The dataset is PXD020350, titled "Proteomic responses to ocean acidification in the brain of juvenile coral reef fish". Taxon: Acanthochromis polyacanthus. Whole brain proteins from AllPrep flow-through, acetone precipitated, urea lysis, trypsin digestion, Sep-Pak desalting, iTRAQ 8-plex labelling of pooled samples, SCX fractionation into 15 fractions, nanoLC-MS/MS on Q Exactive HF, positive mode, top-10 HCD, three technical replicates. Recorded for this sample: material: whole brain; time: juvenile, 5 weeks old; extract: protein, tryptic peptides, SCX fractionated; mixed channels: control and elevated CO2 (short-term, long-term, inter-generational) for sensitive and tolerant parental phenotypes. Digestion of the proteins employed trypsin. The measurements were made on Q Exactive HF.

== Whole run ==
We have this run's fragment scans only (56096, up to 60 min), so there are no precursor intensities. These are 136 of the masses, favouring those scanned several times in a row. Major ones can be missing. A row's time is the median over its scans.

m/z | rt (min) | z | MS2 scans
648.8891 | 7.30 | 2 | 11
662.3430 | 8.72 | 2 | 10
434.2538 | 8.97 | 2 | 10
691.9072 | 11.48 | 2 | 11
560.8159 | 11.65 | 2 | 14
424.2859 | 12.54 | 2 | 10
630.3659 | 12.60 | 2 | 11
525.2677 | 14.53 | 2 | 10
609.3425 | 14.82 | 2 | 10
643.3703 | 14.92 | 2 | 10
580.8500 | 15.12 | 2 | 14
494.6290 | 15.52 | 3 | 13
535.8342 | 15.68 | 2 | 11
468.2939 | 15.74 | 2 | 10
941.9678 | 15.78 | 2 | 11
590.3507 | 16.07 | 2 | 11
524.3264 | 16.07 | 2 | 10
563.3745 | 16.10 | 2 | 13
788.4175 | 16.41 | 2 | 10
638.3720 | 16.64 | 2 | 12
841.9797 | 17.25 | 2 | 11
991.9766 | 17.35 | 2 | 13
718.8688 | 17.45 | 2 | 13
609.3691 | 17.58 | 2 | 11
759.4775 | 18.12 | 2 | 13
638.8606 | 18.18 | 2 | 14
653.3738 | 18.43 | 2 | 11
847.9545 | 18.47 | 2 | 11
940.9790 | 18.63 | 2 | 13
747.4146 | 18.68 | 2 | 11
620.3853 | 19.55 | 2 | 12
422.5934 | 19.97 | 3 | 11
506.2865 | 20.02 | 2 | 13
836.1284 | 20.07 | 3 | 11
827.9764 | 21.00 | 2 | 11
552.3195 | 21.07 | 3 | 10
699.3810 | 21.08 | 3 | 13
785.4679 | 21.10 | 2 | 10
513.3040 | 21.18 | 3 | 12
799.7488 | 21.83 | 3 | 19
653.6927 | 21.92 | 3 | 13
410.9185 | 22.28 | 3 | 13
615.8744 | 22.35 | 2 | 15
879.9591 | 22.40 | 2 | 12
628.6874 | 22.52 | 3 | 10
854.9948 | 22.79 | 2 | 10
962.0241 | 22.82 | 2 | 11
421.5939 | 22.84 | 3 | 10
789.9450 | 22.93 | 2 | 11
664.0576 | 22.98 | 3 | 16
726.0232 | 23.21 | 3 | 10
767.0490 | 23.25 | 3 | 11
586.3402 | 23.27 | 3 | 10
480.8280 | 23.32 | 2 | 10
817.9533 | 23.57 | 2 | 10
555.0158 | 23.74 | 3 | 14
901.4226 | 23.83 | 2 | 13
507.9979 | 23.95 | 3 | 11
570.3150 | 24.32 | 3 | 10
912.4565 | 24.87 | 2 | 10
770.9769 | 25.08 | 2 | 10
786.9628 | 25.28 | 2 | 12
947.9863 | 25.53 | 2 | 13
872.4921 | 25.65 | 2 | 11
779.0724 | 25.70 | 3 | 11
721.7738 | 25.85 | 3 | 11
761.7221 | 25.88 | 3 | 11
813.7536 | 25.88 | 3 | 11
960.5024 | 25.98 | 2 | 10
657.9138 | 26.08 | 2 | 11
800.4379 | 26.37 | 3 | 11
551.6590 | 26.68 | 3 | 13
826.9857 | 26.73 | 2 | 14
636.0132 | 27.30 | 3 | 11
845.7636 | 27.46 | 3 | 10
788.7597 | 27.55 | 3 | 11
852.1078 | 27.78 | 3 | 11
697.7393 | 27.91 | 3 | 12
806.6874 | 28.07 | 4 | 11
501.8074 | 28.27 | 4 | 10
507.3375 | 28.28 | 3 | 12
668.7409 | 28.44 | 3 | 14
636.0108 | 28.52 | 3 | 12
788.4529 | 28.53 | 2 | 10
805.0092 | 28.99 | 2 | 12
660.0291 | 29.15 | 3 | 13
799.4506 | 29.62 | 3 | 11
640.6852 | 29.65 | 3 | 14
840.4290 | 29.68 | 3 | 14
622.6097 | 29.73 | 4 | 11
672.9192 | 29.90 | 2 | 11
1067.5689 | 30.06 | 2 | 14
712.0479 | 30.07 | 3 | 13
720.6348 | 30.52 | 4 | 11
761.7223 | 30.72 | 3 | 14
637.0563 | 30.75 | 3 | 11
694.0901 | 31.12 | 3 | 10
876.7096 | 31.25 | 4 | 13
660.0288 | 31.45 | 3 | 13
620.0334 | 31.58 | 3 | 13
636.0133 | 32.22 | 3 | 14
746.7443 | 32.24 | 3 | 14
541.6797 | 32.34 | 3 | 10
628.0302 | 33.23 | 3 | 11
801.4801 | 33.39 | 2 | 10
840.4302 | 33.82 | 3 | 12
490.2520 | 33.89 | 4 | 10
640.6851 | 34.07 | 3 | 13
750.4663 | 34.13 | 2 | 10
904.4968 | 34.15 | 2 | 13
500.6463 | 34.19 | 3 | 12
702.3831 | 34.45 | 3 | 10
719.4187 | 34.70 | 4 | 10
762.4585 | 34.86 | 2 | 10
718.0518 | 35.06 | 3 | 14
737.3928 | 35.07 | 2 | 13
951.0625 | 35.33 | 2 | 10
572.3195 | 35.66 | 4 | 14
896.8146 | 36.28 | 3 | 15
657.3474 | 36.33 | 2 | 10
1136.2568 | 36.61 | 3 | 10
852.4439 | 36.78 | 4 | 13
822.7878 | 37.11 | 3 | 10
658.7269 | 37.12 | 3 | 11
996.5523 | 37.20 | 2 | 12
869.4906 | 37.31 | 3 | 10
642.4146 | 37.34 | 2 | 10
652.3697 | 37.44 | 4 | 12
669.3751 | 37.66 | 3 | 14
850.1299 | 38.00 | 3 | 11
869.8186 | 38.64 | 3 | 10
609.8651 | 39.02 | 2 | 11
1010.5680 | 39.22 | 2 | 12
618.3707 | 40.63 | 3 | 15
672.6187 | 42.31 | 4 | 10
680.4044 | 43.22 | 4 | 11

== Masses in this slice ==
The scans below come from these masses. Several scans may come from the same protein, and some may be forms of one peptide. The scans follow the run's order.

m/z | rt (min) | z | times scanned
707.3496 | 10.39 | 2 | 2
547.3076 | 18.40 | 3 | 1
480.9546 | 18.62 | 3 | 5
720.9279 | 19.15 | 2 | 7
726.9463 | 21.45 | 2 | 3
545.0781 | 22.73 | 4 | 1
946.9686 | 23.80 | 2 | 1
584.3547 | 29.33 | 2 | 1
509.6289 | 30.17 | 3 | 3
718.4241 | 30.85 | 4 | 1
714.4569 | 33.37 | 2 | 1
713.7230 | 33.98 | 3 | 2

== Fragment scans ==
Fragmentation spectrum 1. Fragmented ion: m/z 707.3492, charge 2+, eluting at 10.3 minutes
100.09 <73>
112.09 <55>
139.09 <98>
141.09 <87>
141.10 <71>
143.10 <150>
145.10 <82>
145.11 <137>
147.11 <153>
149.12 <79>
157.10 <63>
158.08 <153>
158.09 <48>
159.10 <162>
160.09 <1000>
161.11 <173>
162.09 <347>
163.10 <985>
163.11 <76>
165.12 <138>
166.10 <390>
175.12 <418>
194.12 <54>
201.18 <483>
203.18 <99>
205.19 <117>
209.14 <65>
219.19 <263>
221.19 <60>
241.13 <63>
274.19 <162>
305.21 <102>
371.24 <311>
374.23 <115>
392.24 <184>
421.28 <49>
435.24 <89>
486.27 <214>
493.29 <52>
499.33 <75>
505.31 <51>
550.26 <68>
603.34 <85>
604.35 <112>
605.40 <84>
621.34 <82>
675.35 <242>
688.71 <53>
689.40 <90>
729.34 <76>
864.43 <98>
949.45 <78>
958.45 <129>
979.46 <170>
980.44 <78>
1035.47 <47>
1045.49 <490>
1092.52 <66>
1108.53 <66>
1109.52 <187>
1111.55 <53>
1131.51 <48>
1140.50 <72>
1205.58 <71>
Matches:
- [+304.2054]-STQAGDDLM[+15.9949]R (prob. 0.99)
Protein: Growth arrest-specific 7a (A0A3Q1EDU5)
Marked peaks:
175.12	y1
435.24	y3
550.26	y4
392.24	b1
493.29	b2
621.34	b3
864.43	b6
979.46	b7
1092.52	b8
158.09	y1-17
371.24	y3-64
486.27	y4-64
729.34	y7-64
958.45	y9-64
603.34	b3-18
675.35	b4-17
112.09	imm(R-17)
305.21	whole tag

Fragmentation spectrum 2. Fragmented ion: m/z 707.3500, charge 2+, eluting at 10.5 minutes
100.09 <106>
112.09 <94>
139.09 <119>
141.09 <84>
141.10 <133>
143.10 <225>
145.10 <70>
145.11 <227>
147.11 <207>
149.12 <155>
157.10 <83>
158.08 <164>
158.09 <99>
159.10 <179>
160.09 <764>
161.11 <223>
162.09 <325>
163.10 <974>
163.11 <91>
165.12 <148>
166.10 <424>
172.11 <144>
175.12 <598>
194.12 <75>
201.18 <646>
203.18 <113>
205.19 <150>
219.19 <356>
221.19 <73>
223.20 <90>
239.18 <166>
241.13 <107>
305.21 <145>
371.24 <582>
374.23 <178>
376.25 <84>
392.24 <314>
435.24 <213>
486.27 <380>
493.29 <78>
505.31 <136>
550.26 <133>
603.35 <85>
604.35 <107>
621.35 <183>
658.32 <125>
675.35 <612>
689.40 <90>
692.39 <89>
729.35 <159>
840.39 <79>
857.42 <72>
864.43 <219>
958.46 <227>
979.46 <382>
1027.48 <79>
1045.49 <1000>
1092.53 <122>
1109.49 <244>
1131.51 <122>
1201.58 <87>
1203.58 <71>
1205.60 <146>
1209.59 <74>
The same precursor as scan 1 and at about the same time. Recurring here: scan 1's b2, b3, b6, b7, b8, y1, y3 and y4.
Matches:
- [+304.2054]-STQAGDDLM[+15.9949]R (prob. 0.99)
Protein: Growth arrest-specific 7a (A0A3Q1EDU5)
Marked peaks:
175.12	y1
435.24	y3
550.26	y4
392.24	b1
493.29	b2
621.35	b3
692.39	b4
864.43	b6
979.46	b7
1092.53	b8
158.09	y1-17
371.24	y3-64
486.27	y4-64
658.32	y6-64
729.35	y7-64
958.46	y9-64
603.35	b3-18
675.35	b4-17
112.09	imm(R-17)
305.21	whole tag

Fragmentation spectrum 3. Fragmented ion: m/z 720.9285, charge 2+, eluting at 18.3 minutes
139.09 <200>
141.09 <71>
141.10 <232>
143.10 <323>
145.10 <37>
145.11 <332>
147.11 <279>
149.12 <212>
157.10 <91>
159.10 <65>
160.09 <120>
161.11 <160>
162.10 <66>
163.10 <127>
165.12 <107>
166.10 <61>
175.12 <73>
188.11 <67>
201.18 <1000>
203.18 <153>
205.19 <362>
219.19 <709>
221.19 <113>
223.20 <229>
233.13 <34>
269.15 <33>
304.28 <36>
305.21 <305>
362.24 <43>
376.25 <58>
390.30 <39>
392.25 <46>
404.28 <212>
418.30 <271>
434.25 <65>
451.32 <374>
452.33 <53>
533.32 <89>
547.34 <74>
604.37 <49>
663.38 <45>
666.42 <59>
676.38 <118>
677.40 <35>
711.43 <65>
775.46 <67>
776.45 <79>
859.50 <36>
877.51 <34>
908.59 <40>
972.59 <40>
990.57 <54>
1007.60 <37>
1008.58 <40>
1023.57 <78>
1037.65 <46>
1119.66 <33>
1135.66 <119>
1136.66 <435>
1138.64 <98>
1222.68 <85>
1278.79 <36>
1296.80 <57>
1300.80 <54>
Matches:
- [+304.2054]-LEEVSQK[+304.2054] (prob. 0.90)
Protein: ATP synthase peripheral stalk subunit F6, mitochondrial (A0A3Q1FFL6)
Marked peaks:
451.32	y1
666.42	y3
1023.57	y6
418.30	b1
547.34	b2
676.38	b3
775.46	b4
877.51	y5-17
390.30	a1
305.21	whole tag

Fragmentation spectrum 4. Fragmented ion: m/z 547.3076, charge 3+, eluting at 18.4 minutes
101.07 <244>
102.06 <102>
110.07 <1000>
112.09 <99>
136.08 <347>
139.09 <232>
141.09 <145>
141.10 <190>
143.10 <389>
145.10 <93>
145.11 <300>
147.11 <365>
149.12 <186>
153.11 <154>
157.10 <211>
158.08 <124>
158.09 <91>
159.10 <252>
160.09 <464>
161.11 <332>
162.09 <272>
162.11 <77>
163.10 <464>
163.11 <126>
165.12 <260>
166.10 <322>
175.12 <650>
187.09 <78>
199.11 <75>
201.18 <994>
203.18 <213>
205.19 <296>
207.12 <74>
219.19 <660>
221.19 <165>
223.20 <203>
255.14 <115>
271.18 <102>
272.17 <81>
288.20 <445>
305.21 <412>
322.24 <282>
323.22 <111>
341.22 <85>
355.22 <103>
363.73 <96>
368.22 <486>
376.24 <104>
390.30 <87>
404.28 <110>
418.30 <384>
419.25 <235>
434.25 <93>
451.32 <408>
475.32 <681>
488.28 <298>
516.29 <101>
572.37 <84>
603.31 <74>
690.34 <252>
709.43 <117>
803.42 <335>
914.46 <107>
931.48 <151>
Matches:
- [+304.2054]-LGPHQLSDAELR (prob. 0.99)
Protein: LETM1 domain containing 1 (A0A3Q1FUJ9)
Marked peaks:
175.12	y1
288.20	y2
488.28	y4
603.31	y5
690.34	y6
803.42	y7
931.48	y8
418.30	b1
475.32	b2
572.37	b3
709.43	b4
355.22	b4^2
419.25	b5^2
158.09	y1-17
271.18	y2-17
914.46	y8-17
390.30	a1
101.07	imm(Q)
102.06	imm(E)
110.07	imm(H)
112.09	imm(R-17)
305.21	whole tag

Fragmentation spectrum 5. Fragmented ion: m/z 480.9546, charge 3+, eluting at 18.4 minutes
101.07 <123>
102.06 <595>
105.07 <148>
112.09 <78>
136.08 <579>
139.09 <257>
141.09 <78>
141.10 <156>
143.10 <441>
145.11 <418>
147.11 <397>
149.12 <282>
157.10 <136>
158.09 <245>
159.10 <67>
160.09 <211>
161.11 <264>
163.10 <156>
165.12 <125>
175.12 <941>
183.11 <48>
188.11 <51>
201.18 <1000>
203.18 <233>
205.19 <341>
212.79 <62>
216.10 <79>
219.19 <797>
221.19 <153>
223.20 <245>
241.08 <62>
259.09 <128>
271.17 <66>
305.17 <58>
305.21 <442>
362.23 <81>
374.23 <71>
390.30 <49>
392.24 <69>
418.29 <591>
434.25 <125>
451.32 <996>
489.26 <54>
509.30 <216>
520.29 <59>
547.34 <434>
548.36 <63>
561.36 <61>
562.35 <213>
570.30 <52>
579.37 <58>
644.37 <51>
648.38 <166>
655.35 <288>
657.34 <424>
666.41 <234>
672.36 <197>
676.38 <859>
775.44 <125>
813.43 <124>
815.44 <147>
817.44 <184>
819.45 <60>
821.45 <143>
Same neutral mass as scan 3, in a different charge state and at about the same time. Shared peaks include scan 3's b1, b2, b3, b4, y1 and y3.
Matches:
- [+304.2054]-LEEVSQK[+304.2054] (prob. 0.99)
Protein: ATP synthase peripheral stalk subunit F6, mitochondrial (A0A3Q1FFL6)
Marked peaks:
451.32	y1
579.37	y2
666.41	y3
418.29	b1
547.34	b2
676.38	b3
775.44	b4
561.36	y2-18
562.35	y2-17
374.23	y4-18^2
390.30	a1
648.38	a3
101.07	imm(Q)
102.06	imm(E)
305.21	whole tag

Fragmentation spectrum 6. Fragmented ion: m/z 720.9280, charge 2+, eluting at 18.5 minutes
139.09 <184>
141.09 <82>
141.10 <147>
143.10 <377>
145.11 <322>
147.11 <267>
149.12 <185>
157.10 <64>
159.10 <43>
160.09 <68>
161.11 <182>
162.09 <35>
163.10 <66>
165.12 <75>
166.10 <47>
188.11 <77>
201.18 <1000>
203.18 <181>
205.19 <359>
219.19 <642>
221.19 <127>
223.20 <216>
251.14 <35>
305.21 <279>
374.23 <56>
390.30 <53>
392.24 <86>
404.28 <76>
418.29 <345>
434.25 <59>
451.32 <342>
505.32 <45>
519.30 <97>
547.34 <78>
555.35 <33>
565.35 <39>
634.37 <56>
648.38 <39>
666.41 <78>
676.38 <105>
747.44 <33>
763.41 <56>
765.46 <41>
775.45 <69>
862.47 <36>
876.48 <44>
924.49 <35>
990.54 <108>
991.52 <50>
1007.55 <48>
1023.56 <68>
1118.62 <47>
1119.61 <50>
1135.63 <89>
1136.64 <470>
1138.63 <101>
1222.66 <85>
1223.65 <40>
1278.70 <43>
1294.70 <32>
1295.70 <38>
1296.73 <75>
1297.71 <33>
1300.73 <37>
The same neutral mass as scan 5, at another charge and at about the same time. The peaks in common include scan 5's b1, b2, b3, b4, y1 and y3.
Matches:
- [+304.2054]-LEEVSQK[+304.2054] (prob. 0.99)
Protein: ATP synthase peripheral stalk subunit F6, mitochondrial (A0A3Q1FFL6)
Marked peaks:
451.32	y1
666.41	y3
765.46	y4
1023.56	y6
418.29	b1
547.34	b2
676.38	b3
775.45	b4
862.47	b5
990.54	b6
374.23	y4-18^2
390.30	a1
648.38	a3
305.21	whole tag

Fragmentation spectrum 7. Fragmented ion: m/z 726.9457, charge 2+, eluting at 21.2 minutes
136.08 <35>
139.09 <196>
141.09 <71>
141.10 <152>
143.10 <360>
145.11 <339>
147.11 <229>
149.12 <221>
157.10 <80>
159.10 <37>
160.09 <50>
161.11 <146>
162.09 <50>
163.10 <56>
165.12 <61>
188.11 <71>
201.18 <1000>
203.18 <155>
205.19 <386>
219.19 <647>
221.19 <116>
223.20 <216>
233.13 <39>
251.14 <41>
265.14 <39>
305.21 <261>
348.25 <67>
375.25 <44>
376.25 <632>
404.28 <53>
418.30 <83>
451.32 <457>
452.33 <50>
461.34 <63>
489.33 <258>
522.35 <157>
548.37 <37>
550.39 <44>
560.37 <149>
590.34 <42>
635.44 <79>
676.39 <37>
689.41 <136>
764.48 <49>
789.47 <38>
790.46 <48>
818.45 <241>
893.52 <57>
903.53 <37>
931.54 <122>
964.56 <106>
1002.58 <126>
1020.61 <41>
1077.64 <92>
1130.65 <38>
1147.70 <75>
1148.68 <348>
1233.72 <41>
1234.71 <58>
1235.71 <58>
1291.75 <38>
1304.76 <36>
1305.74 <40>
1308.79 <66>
Matches:
- [+304.2054]-ALAEEIAK[+304.2054] (prob. 0.99)
Protein: ATP synthase peripheral stalk subunit F6, mitochondrial (A0A3Q1FFL6)
Marked peaks:
451.32	y1
522.35	y2
635.44	y3
764.48	y4
893.52	y5
964.56	y6
1077.64	y7
376.25	b1
489.33	b2
560.37	b3
689.41	b4
818.45	b5
931.54	b6
1002.58	b7
348.25	a1
461.34	a2
790.46	a5
305.21	whole tag

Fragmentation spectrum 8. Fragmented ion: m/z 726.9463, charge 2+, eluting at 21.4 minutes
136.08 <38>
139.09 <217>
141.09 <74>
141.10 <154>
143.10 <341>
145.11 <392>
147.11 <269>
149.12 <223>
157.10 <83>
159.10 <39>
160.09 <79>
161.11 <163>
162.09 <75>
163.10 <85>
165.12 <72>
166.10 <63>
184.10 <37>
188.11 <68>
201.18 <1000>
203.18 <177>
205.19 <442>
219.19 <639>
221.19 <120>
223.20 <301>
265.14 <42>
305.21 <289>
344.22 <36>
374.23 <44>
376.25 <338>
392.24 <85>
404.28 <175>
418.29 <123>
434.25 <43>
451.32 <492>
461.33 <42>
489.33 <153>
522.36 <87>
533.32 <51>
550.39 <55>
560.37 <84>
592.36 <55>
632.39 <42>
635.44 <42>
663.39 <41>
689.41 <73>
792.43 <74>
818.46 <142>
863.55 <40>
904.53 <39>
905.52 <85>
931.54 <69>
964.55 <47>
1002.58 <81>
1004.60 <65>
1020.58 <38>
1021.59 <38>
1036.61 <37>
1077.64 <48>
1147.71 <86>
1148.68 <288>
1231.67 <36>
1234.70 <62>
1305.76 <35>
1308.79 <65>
Same precursor as scan 7 and at about the same time. Recurring here: scan 7's b5, b6, b7, y1, y2, y3, y6 and y7.
Matches:
- [+304.2054]-ALAEEIAK[+304.2054] (prob. 0.99)
Protein: ATP synthase peripheral stalk subunit F6, mitochondrial (A0A3Q1FFL6)
Marked peaks:
451.32	y1
522.36	y2
635.44	y3
964.55	y6
1077.64	y7
376.25	b1
489.33	b2
560.37	b3
689.41	b4
818.46	b5
931.54	b6
1002.58	b7
374.23	y4-17^2
461.33	a2
305.21	whole tag

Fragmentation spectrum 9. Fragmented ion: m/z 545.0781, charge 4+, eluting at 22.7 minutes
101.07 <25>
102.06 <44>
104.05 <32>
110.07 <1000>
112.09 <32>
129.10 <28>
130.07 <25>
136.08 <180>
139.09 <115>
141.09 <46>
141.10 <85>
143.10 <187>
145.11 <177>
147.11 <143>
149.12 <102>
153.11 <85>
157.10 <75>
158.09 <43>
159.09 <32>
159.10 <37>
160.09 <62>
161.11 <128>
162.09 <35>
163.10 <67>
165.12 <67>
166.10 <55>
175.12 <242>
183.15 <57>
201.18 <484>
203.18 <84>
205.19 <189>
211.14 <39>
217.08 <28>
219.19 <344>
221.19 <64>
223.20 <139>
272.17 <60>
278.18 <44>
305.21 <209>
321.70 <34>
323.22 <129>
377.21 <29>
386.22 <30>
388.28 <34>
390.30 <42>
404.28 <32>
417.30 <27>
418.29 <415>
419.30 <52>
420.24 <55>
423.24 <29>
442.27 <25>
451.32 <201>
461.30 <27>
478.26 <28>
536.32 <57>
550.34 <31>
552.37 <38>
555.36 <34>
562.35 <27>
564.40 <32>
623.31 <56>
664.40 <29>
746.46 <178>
Matches:
- [+304.2054]-LHSEVEK[+304.2054]PLLTFR (prob. 0.99)
Protein: Growth arrest-specific 7a (A0A3Q1EDU5)
Marked peaks:
175.12	y1
423.24	y3
536.32	y4
746.46	y6
418.29	b1
555.36	b2
278.18	b2^2
321.70	b3^2
386.22	b4^2
158.09	y1-17
377.21	b4-18^2
390.30	a1
102.06	imm(E)
110.07	imm(H)
112.09	imm(R-17)
305.21	whole tag

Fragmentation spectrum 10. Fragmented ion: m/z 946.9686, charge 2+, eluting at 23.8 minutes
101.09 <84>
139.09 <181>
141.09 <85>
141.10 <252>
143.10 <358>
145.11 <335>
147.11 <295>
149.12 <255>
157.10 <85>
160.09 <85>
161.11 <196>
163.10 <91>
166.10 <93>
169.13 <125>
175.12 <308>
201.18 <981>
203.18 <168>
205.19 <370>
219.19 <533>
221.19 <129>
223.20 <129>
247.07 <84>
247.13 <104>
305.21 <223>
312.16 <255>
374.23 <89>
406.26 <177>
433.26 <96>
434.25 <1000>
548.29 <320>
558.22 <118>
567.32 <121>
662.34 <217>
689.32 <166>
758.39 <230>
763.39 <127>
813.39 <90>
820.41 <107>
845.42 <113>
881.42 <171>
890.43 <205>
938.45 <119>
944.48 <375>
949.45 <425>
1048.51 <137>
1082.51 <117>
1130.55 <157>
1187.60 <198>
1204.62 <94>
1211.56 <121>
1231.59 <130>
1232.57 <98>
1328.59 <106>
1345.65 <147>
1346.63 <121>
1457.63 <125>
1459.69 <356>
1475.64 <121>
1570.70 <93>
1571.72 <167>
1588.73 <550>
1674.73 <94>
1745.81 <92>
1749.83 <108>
Matches:
- [+304.2054]-ENNTGEVRPVDMDI (prob. 0.99)
Protein: Growth arrest-specific 7a (A0A3Q1EDU5)
Marked peaks:
247.13	y2
689.32	y6
845.42	y7
944.48	y8
1130.55	y10
1231.59	y11
1345.65	y12
1459.69	y13
434.25	b1
548.29	b2
662.34	b3
763.39	b4
820.41	b5
949.45	b6
1048.51	b7
1204.62	b8
758.39	b11^2
881.42	b13^2
1187.60	b8-17
406.26	a1
938.45	parent-17^2
312.16	int(PVD)
558.22	int(PVDMD)
305.21	whole tag

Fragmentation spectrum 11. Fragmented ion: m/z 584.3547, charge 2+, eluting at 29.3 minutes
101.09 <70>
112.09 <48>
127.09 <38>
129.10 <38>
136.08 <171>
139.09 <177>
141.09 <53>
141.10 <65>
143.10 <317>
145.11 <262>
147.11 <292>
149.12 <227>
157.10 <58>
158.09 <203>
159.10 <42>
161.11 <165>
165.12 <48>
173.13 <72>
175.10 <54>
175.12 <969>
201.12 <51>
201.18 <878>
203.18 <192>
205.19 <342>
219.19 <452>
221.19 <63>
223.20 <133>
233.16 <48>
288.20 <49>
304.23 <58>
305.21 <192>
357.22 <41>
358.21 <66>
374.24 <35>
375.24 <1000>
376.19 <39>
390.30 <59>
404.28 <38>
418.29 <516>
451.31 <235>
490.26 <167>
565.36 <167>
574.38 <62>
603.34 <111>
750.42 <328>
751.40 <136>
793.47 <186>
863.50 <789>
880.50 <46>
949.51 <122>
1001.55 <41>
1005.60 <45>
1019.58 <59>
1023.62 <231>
Matches:
- [+304.2054]-LFLDSIR (prob. 0.95)
Protein: ATP synthase peripheral stalk subunit F6, mitochondrial (A0A3Q1FFL6)
Marked peaks:
175.12	y1
288.20	y2
375.24	y3
490.26	y4
603.34	y5
750.42	y6
418.29	b1
565.36	b2
793.47	b4
880.50	b5
158.09	y1-17
357.22	y3-18
358.21	y3-17
390.30	a1
376.19	int(FLD)
112.09	imm(R-17)
305.21	whole tag

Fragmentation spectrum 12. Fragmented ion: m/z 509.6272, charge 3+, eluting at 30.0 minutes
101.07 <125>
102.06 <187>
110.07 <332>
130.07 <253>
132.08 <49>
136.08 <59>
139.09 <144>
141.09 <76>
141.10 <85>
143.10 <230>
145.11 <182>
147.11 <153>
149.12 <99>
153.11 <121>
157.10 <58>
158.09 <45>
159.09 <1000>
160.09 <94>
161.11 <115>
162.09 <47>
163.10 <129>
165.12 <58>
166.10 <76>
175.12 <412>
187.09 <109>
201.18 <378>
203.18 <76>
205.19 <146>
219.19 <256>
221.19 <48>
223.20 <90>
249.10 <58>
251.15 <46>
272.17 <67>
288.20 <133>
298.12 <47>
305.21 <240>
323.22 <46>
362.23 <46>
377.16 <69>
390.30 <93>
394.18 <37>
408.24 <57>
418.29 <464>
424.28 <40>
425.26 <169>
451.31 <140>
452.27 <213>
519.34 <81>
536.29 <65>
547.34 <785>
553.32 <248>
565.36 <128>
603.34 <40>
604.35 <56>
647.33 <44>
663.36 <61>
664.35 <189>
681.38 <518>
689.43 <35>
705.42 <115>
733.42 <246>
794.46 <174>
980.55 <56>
Matches:
- [+304.2054]-IEWIQQHLR (prob. 0.99)
Protein: Growth arrest-specific 7a (A0A3Q1EDU5)
Marked peaks:
175.12	y1
288.20	y2
425.26	y3
553.32	y4
681.38	y5
794.46	y6
980.55	y7
418.29	b1
547.34	b2
733.42	b3
158.09	y1-17
408.24	y3-17
536.29	y4-17
664.35	y5-17
390.30	a1
519.34	a2
705.42	a3
251.15	int(HL)
394.18	int(QQH)
101.07	imm(Q)
102.06	imm(E)
110.07	imm(H)
159.09	imm(W)
305.21	whole tag

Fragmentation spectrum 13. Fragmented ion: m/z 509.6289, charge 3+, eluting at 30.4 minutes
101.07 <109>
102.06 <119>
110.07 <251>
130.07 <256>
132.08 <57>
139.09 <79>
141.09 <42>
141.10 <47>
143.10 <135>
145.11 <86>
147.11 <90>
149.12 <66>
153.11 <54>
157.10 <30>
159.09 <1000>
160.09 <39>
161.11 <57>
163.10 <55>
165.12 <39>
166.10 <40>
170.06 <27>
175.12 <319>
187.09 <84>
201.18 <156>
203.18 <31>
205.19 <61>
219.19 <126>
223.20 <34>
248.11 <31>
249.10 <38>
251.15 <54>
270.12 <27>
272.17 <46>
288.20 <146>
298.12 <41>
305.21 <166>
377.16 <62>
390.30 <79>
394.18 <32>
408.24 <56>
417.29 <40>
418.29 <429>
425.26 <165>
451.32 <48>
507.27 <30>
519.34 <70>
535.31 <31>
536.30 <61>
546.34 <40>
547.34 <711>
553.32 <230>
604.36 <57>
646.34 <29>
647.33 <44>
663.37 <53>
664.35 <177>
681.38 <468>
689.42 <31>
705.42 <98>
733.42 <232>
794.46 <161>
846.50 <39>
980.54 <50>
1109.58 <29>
The same precursor as scan 12 and at about the same time. Recurring here: scan 12's b3, y1, y2, y3, y4, y5, y6 and y7.
Matches:
- [+304.2054]-IEWIQQHLR (prob. 0.99)
Protein: Growth arrest-specific 7a (A0A3Q1EDU5)
Marked peaks:
175.12	y1
288.20	y2
425.26	y3
553.32	y4
681.38	y5
794.46	y6
980.54	y7
1109.58	y8
418.29	b1
547.34	b2
733.42	b3
846.50	b4
408.24	y3-17
535.31	y4-18
536.30	y4-17
664.35	y5-17
390.30	a1
519.34	a2
705.42	a3
251.15	int(HL)
394.18	int(QQH)
507.27	int(IQQH)
101.07	imm(Q)
102.06	imm(E)
110.07	imm(H)
159.09	imm(W)
305.21	whole tag

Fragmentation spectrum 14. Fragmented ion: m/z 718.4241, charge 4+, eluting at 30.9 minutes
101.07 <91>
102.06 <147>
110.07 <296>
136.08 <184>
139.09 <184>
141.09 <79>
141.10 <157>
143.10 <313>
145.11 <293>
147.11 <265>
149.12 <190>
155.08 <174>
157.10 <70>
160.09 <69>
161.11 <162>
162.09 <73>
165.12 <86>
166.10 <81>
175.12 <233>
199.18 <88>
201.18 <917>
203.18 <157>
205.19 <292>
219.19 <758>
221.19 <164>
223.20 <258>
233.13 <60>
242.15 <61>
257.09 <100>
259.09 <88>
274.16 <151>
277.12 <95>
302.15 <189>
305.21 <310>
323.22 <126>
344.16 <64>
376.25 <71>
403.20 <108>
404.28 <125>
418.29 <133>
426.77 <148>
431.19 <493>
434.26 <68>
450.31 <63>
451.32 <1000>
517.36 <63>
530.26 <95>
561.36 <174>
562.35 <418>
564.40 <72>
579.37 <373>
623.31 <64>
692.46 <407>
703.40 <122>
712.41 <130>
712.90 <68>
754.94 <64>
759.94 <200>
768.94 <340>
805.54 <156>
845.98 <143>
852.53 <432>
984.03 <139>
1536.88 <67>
Matches:
- [+304.2054]-K[+304.2054]DPQGTTSLPGFEVLLQK[+304.2054] (prob. 0.99)
Protein: Growth arrest-specific 7a (A0A3Q1EDU5)
Marked peaks:
451.32	y1
579.37	y2
692.46	y3
805.54	y4
852.53	b2
426.77	b2^2
712.41	b8^2
1536.88	b9
768.94	b9^2
845.98	b11^2
984.03	b13^2
561.36	y2-18
562.35	y2-17
703.40	b8-18^2
759.94	b9-18^2
302.15	int(PGF)
431.19	int(PGFE)
530.26	int(PGFEV)
101.07	imm(Q)
102.06	imm(E)
305.21	whole tag

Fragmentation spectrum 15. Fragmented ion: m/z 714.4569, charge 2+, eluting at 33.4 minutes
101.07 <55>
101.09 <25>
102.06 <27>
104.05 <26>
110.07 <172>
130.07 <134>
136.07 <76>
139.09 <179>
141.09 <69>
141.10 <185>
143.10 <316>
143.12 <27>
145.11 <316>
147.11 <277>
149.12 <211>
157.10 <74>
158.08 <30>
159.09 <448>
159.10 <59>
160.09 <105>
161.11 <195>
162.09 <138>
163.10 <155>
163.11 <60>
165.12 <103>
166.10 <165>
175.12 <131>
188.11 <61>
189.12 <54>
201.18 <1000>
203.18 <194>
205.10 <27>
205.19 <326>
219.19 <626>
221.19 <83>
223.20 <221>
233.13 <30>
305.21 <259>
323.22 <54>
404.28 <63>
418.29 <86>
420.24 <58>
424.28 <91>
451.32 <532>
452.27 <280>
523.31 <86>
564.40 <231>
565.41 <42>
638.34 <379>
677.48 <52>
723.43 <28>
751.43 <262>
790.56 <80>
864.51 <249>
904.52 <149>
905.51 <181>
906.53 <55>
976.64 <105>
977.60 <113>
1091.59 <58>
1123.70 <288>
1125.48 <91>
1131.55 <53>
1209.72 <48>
Matches:
- [+304.2054]-FADLILK[+304.2054] (prob. 0.99)
Protein: Cadherin domain-containing protein (A0A3Q1GWS7)
Marked peaks:
451.32	y1
564.40	y2
677.48	y3
790.56	y4
976.64	y6
452.27	b1
523.31	b2
638.34	b3
751.43	b4
864.51	b5
977.60	b6
424.28	a1
723.43	a4
305.21	whole tag

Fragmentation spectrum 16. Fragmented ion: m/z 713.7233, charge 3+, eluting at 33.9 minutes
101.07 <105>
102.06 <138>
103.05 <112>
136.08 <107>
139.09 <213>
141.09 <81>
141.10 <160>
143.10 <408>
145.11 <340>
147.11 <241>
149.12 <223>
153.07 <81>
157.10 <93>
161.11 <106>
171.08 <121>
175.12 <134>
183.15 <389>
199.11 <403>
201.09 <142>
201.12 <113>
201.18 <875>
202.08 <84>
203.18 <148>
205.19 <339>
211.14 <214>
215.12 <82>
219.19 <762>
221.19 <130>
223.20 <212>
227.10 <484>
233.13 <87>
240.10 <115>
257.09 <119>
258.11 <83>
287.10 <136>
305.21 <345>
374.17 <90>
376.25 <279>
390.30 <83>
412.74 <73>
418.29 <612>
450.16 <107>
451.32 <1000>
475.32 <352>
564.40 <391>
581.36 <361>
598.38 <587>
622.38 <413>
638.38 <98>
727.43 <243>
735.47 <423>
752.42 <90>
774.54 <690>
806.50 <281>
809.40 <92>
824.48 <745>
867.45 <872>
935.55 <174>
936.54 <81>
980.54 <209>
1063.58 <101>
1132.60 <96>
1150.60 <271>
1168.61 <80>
Matches:
- [+304.2054]-LYGGGDLTSFPEFK[+304.2054] (prob. 0.99)
Protein: ATP synthase peripheral stalk subunit F6, mitochondrial (A0A3Q1FFL6)
Marked peaks:
451.32	y1
598.38	y2
727.43	y3
824.48	y4
412.74	y4^2
418.29	b1
581.36	b2
638.38	b3
752.42	b5
867.45	b6
980.54	b7
1168.61	b9
1063.58	b8-18
1150.60	b9-18
390.30	a1
287.10	int(GGGD)
374.17	int(FPE)
102.06	imm(E)
136.08	imm(Y)
305.21	whole tag

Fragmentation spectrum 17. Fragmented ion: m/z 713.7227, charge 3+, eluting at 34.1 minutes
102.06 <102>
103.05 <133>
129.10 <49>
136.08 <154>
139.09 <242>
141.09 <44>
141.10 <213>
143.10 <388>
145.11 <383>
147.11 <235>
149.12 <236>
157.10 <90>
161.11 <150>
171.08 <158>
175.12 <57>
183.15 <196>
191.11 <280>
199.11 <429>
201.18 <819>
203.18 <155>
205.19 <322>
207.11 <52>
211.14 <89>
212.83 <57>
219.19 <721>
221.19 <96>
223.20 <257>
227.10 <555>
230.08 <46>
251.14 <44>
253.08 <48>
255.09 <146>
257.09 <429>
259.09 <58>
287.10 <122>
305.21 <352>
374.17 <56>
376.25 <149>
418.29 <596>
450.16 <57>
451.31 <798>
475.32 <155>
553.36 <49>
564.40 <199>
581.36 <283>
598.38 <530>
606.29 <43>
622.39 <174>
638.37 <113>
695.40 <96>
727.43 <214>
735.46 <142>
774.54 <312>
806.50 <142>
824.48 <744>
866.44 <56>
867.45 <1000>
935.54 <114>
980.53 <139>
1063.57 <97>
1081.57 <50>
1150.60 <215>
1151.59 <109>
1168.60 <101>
Same precursor as scan 16 and at about the same time. Shared peaks include that scan's b3, b6, b7, b9, y1, y2, y3 and y4.
Matches:
- [+304.2054]-LYGGGDLTSFPEFK[+304.2054] (prob. 0.99)
Protein: ATP synthase peripheral stalk subunit F6, mitochondrial (A0A3Q1FFL6)
Marked peaks:
451.31	y1
598.38	y2
727.43	y3
824.48	y4
418.29	b1
581.36	b2
638.37	b3
695.40	b4
867.45	b6
980.53	b7
1081.57	b8
1168.60	b9
1063.57	b8-18
1150.60	b9-18
553.36	a2
230.08	int(GGD)
287.10	int(GGGD)
374.17	int(FPE)
102.06	imm(E)
136.08	imm(Y)
305.21	whole tag

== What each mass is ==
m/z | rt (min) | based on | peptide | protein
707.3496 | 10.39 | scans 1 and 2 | [+304.2054]-STQAGDDLM[+15.9949]R | Growth arrest-specific 7a (A0A3Q1EDU5)
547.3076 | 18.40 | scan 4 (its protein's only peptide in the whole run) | [+304.2054]-LGPHQLSDAELR | LETM1 domain containing 1 (A0A3Q1FUJ9) (rests on one peptide)
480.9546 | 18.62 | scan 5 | [+304.2054]-LEEVSQK[+304.2054] | ATP synthase peripheral stalk subunit F6, mitochondrial (A0A3Q1FFL6)
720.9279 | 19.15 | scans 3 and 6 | [+304.2054]-LEEVSQK[+304.2054] | ATP synthase peripheral stalk subunit F6, mitochondrial (A0A3Q1FFL6)
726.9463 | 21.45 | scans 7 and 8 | [+304.2054]-ALAEEIAK[+304.2054] | ATP synthase peripheral stalk subunit F6, mitochondrial (A0A3Q1FFL6)
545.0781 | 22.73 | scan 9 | [+304.2054]-LHSEVEK[+304.2054]PLLTFR | Growth arrest-specific 7a (A0A3Q1EDU5)
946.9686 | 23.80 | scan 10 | [+304.2054]-ENNTGEVRPVDMDI | Growth arrest-specific 7a (A0A3Q1EDU5)
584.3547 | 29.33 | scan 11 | [+304.2054]-LFLDSIR | ATP synthase peripheral stalk subunit F6, mitochondrial (A0A3Q1FFL6)
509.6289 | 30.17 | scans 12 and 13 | [+304.2054]-IEWIQQHLR | Growth arrest-specific 7a (A0A3Q1EDU5)
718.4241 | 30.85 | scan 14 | [+304.2054]-K[+304.2054]DPQGTTSLPGFEVLLQK[+304.2054] | Growth arrest-specific 7a (A0A3Q1EDU5)
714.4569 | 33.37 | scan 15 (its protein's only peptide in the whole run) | [+304.2054]-FADLILK[+304.2054] | Cadherin domain-containing protein (A0A3Q1GWS7) (rests on one peptide)
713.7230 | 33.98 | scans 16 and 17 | [+304.2054]-LYGGGDLTSFPEFK[+304.2054] | ATP synthase peripheral stalk subunit F6, mitochondrial (A0A3Q1FFL6)

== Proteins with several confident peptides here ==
- Scans 1, 2, 9, 10, 12, 13 and 14: 5 peptides of Growth arrest-specific 7a (A0A3Q1EDU5). These scans cover residues 135-152, 222-234, 303-312, 343-351 and 390-403 of its 403 residues.
- Scans 3, 5, 6, 7, 8, 11, 16 and 17: 4 peptides of ATP synthase peripheral stalk subunit F6, mitochondrial (A0A3Q1FFL6). These scans cover residues 401-407, 429-436, 440-453 and 459-465 of its 465 residues.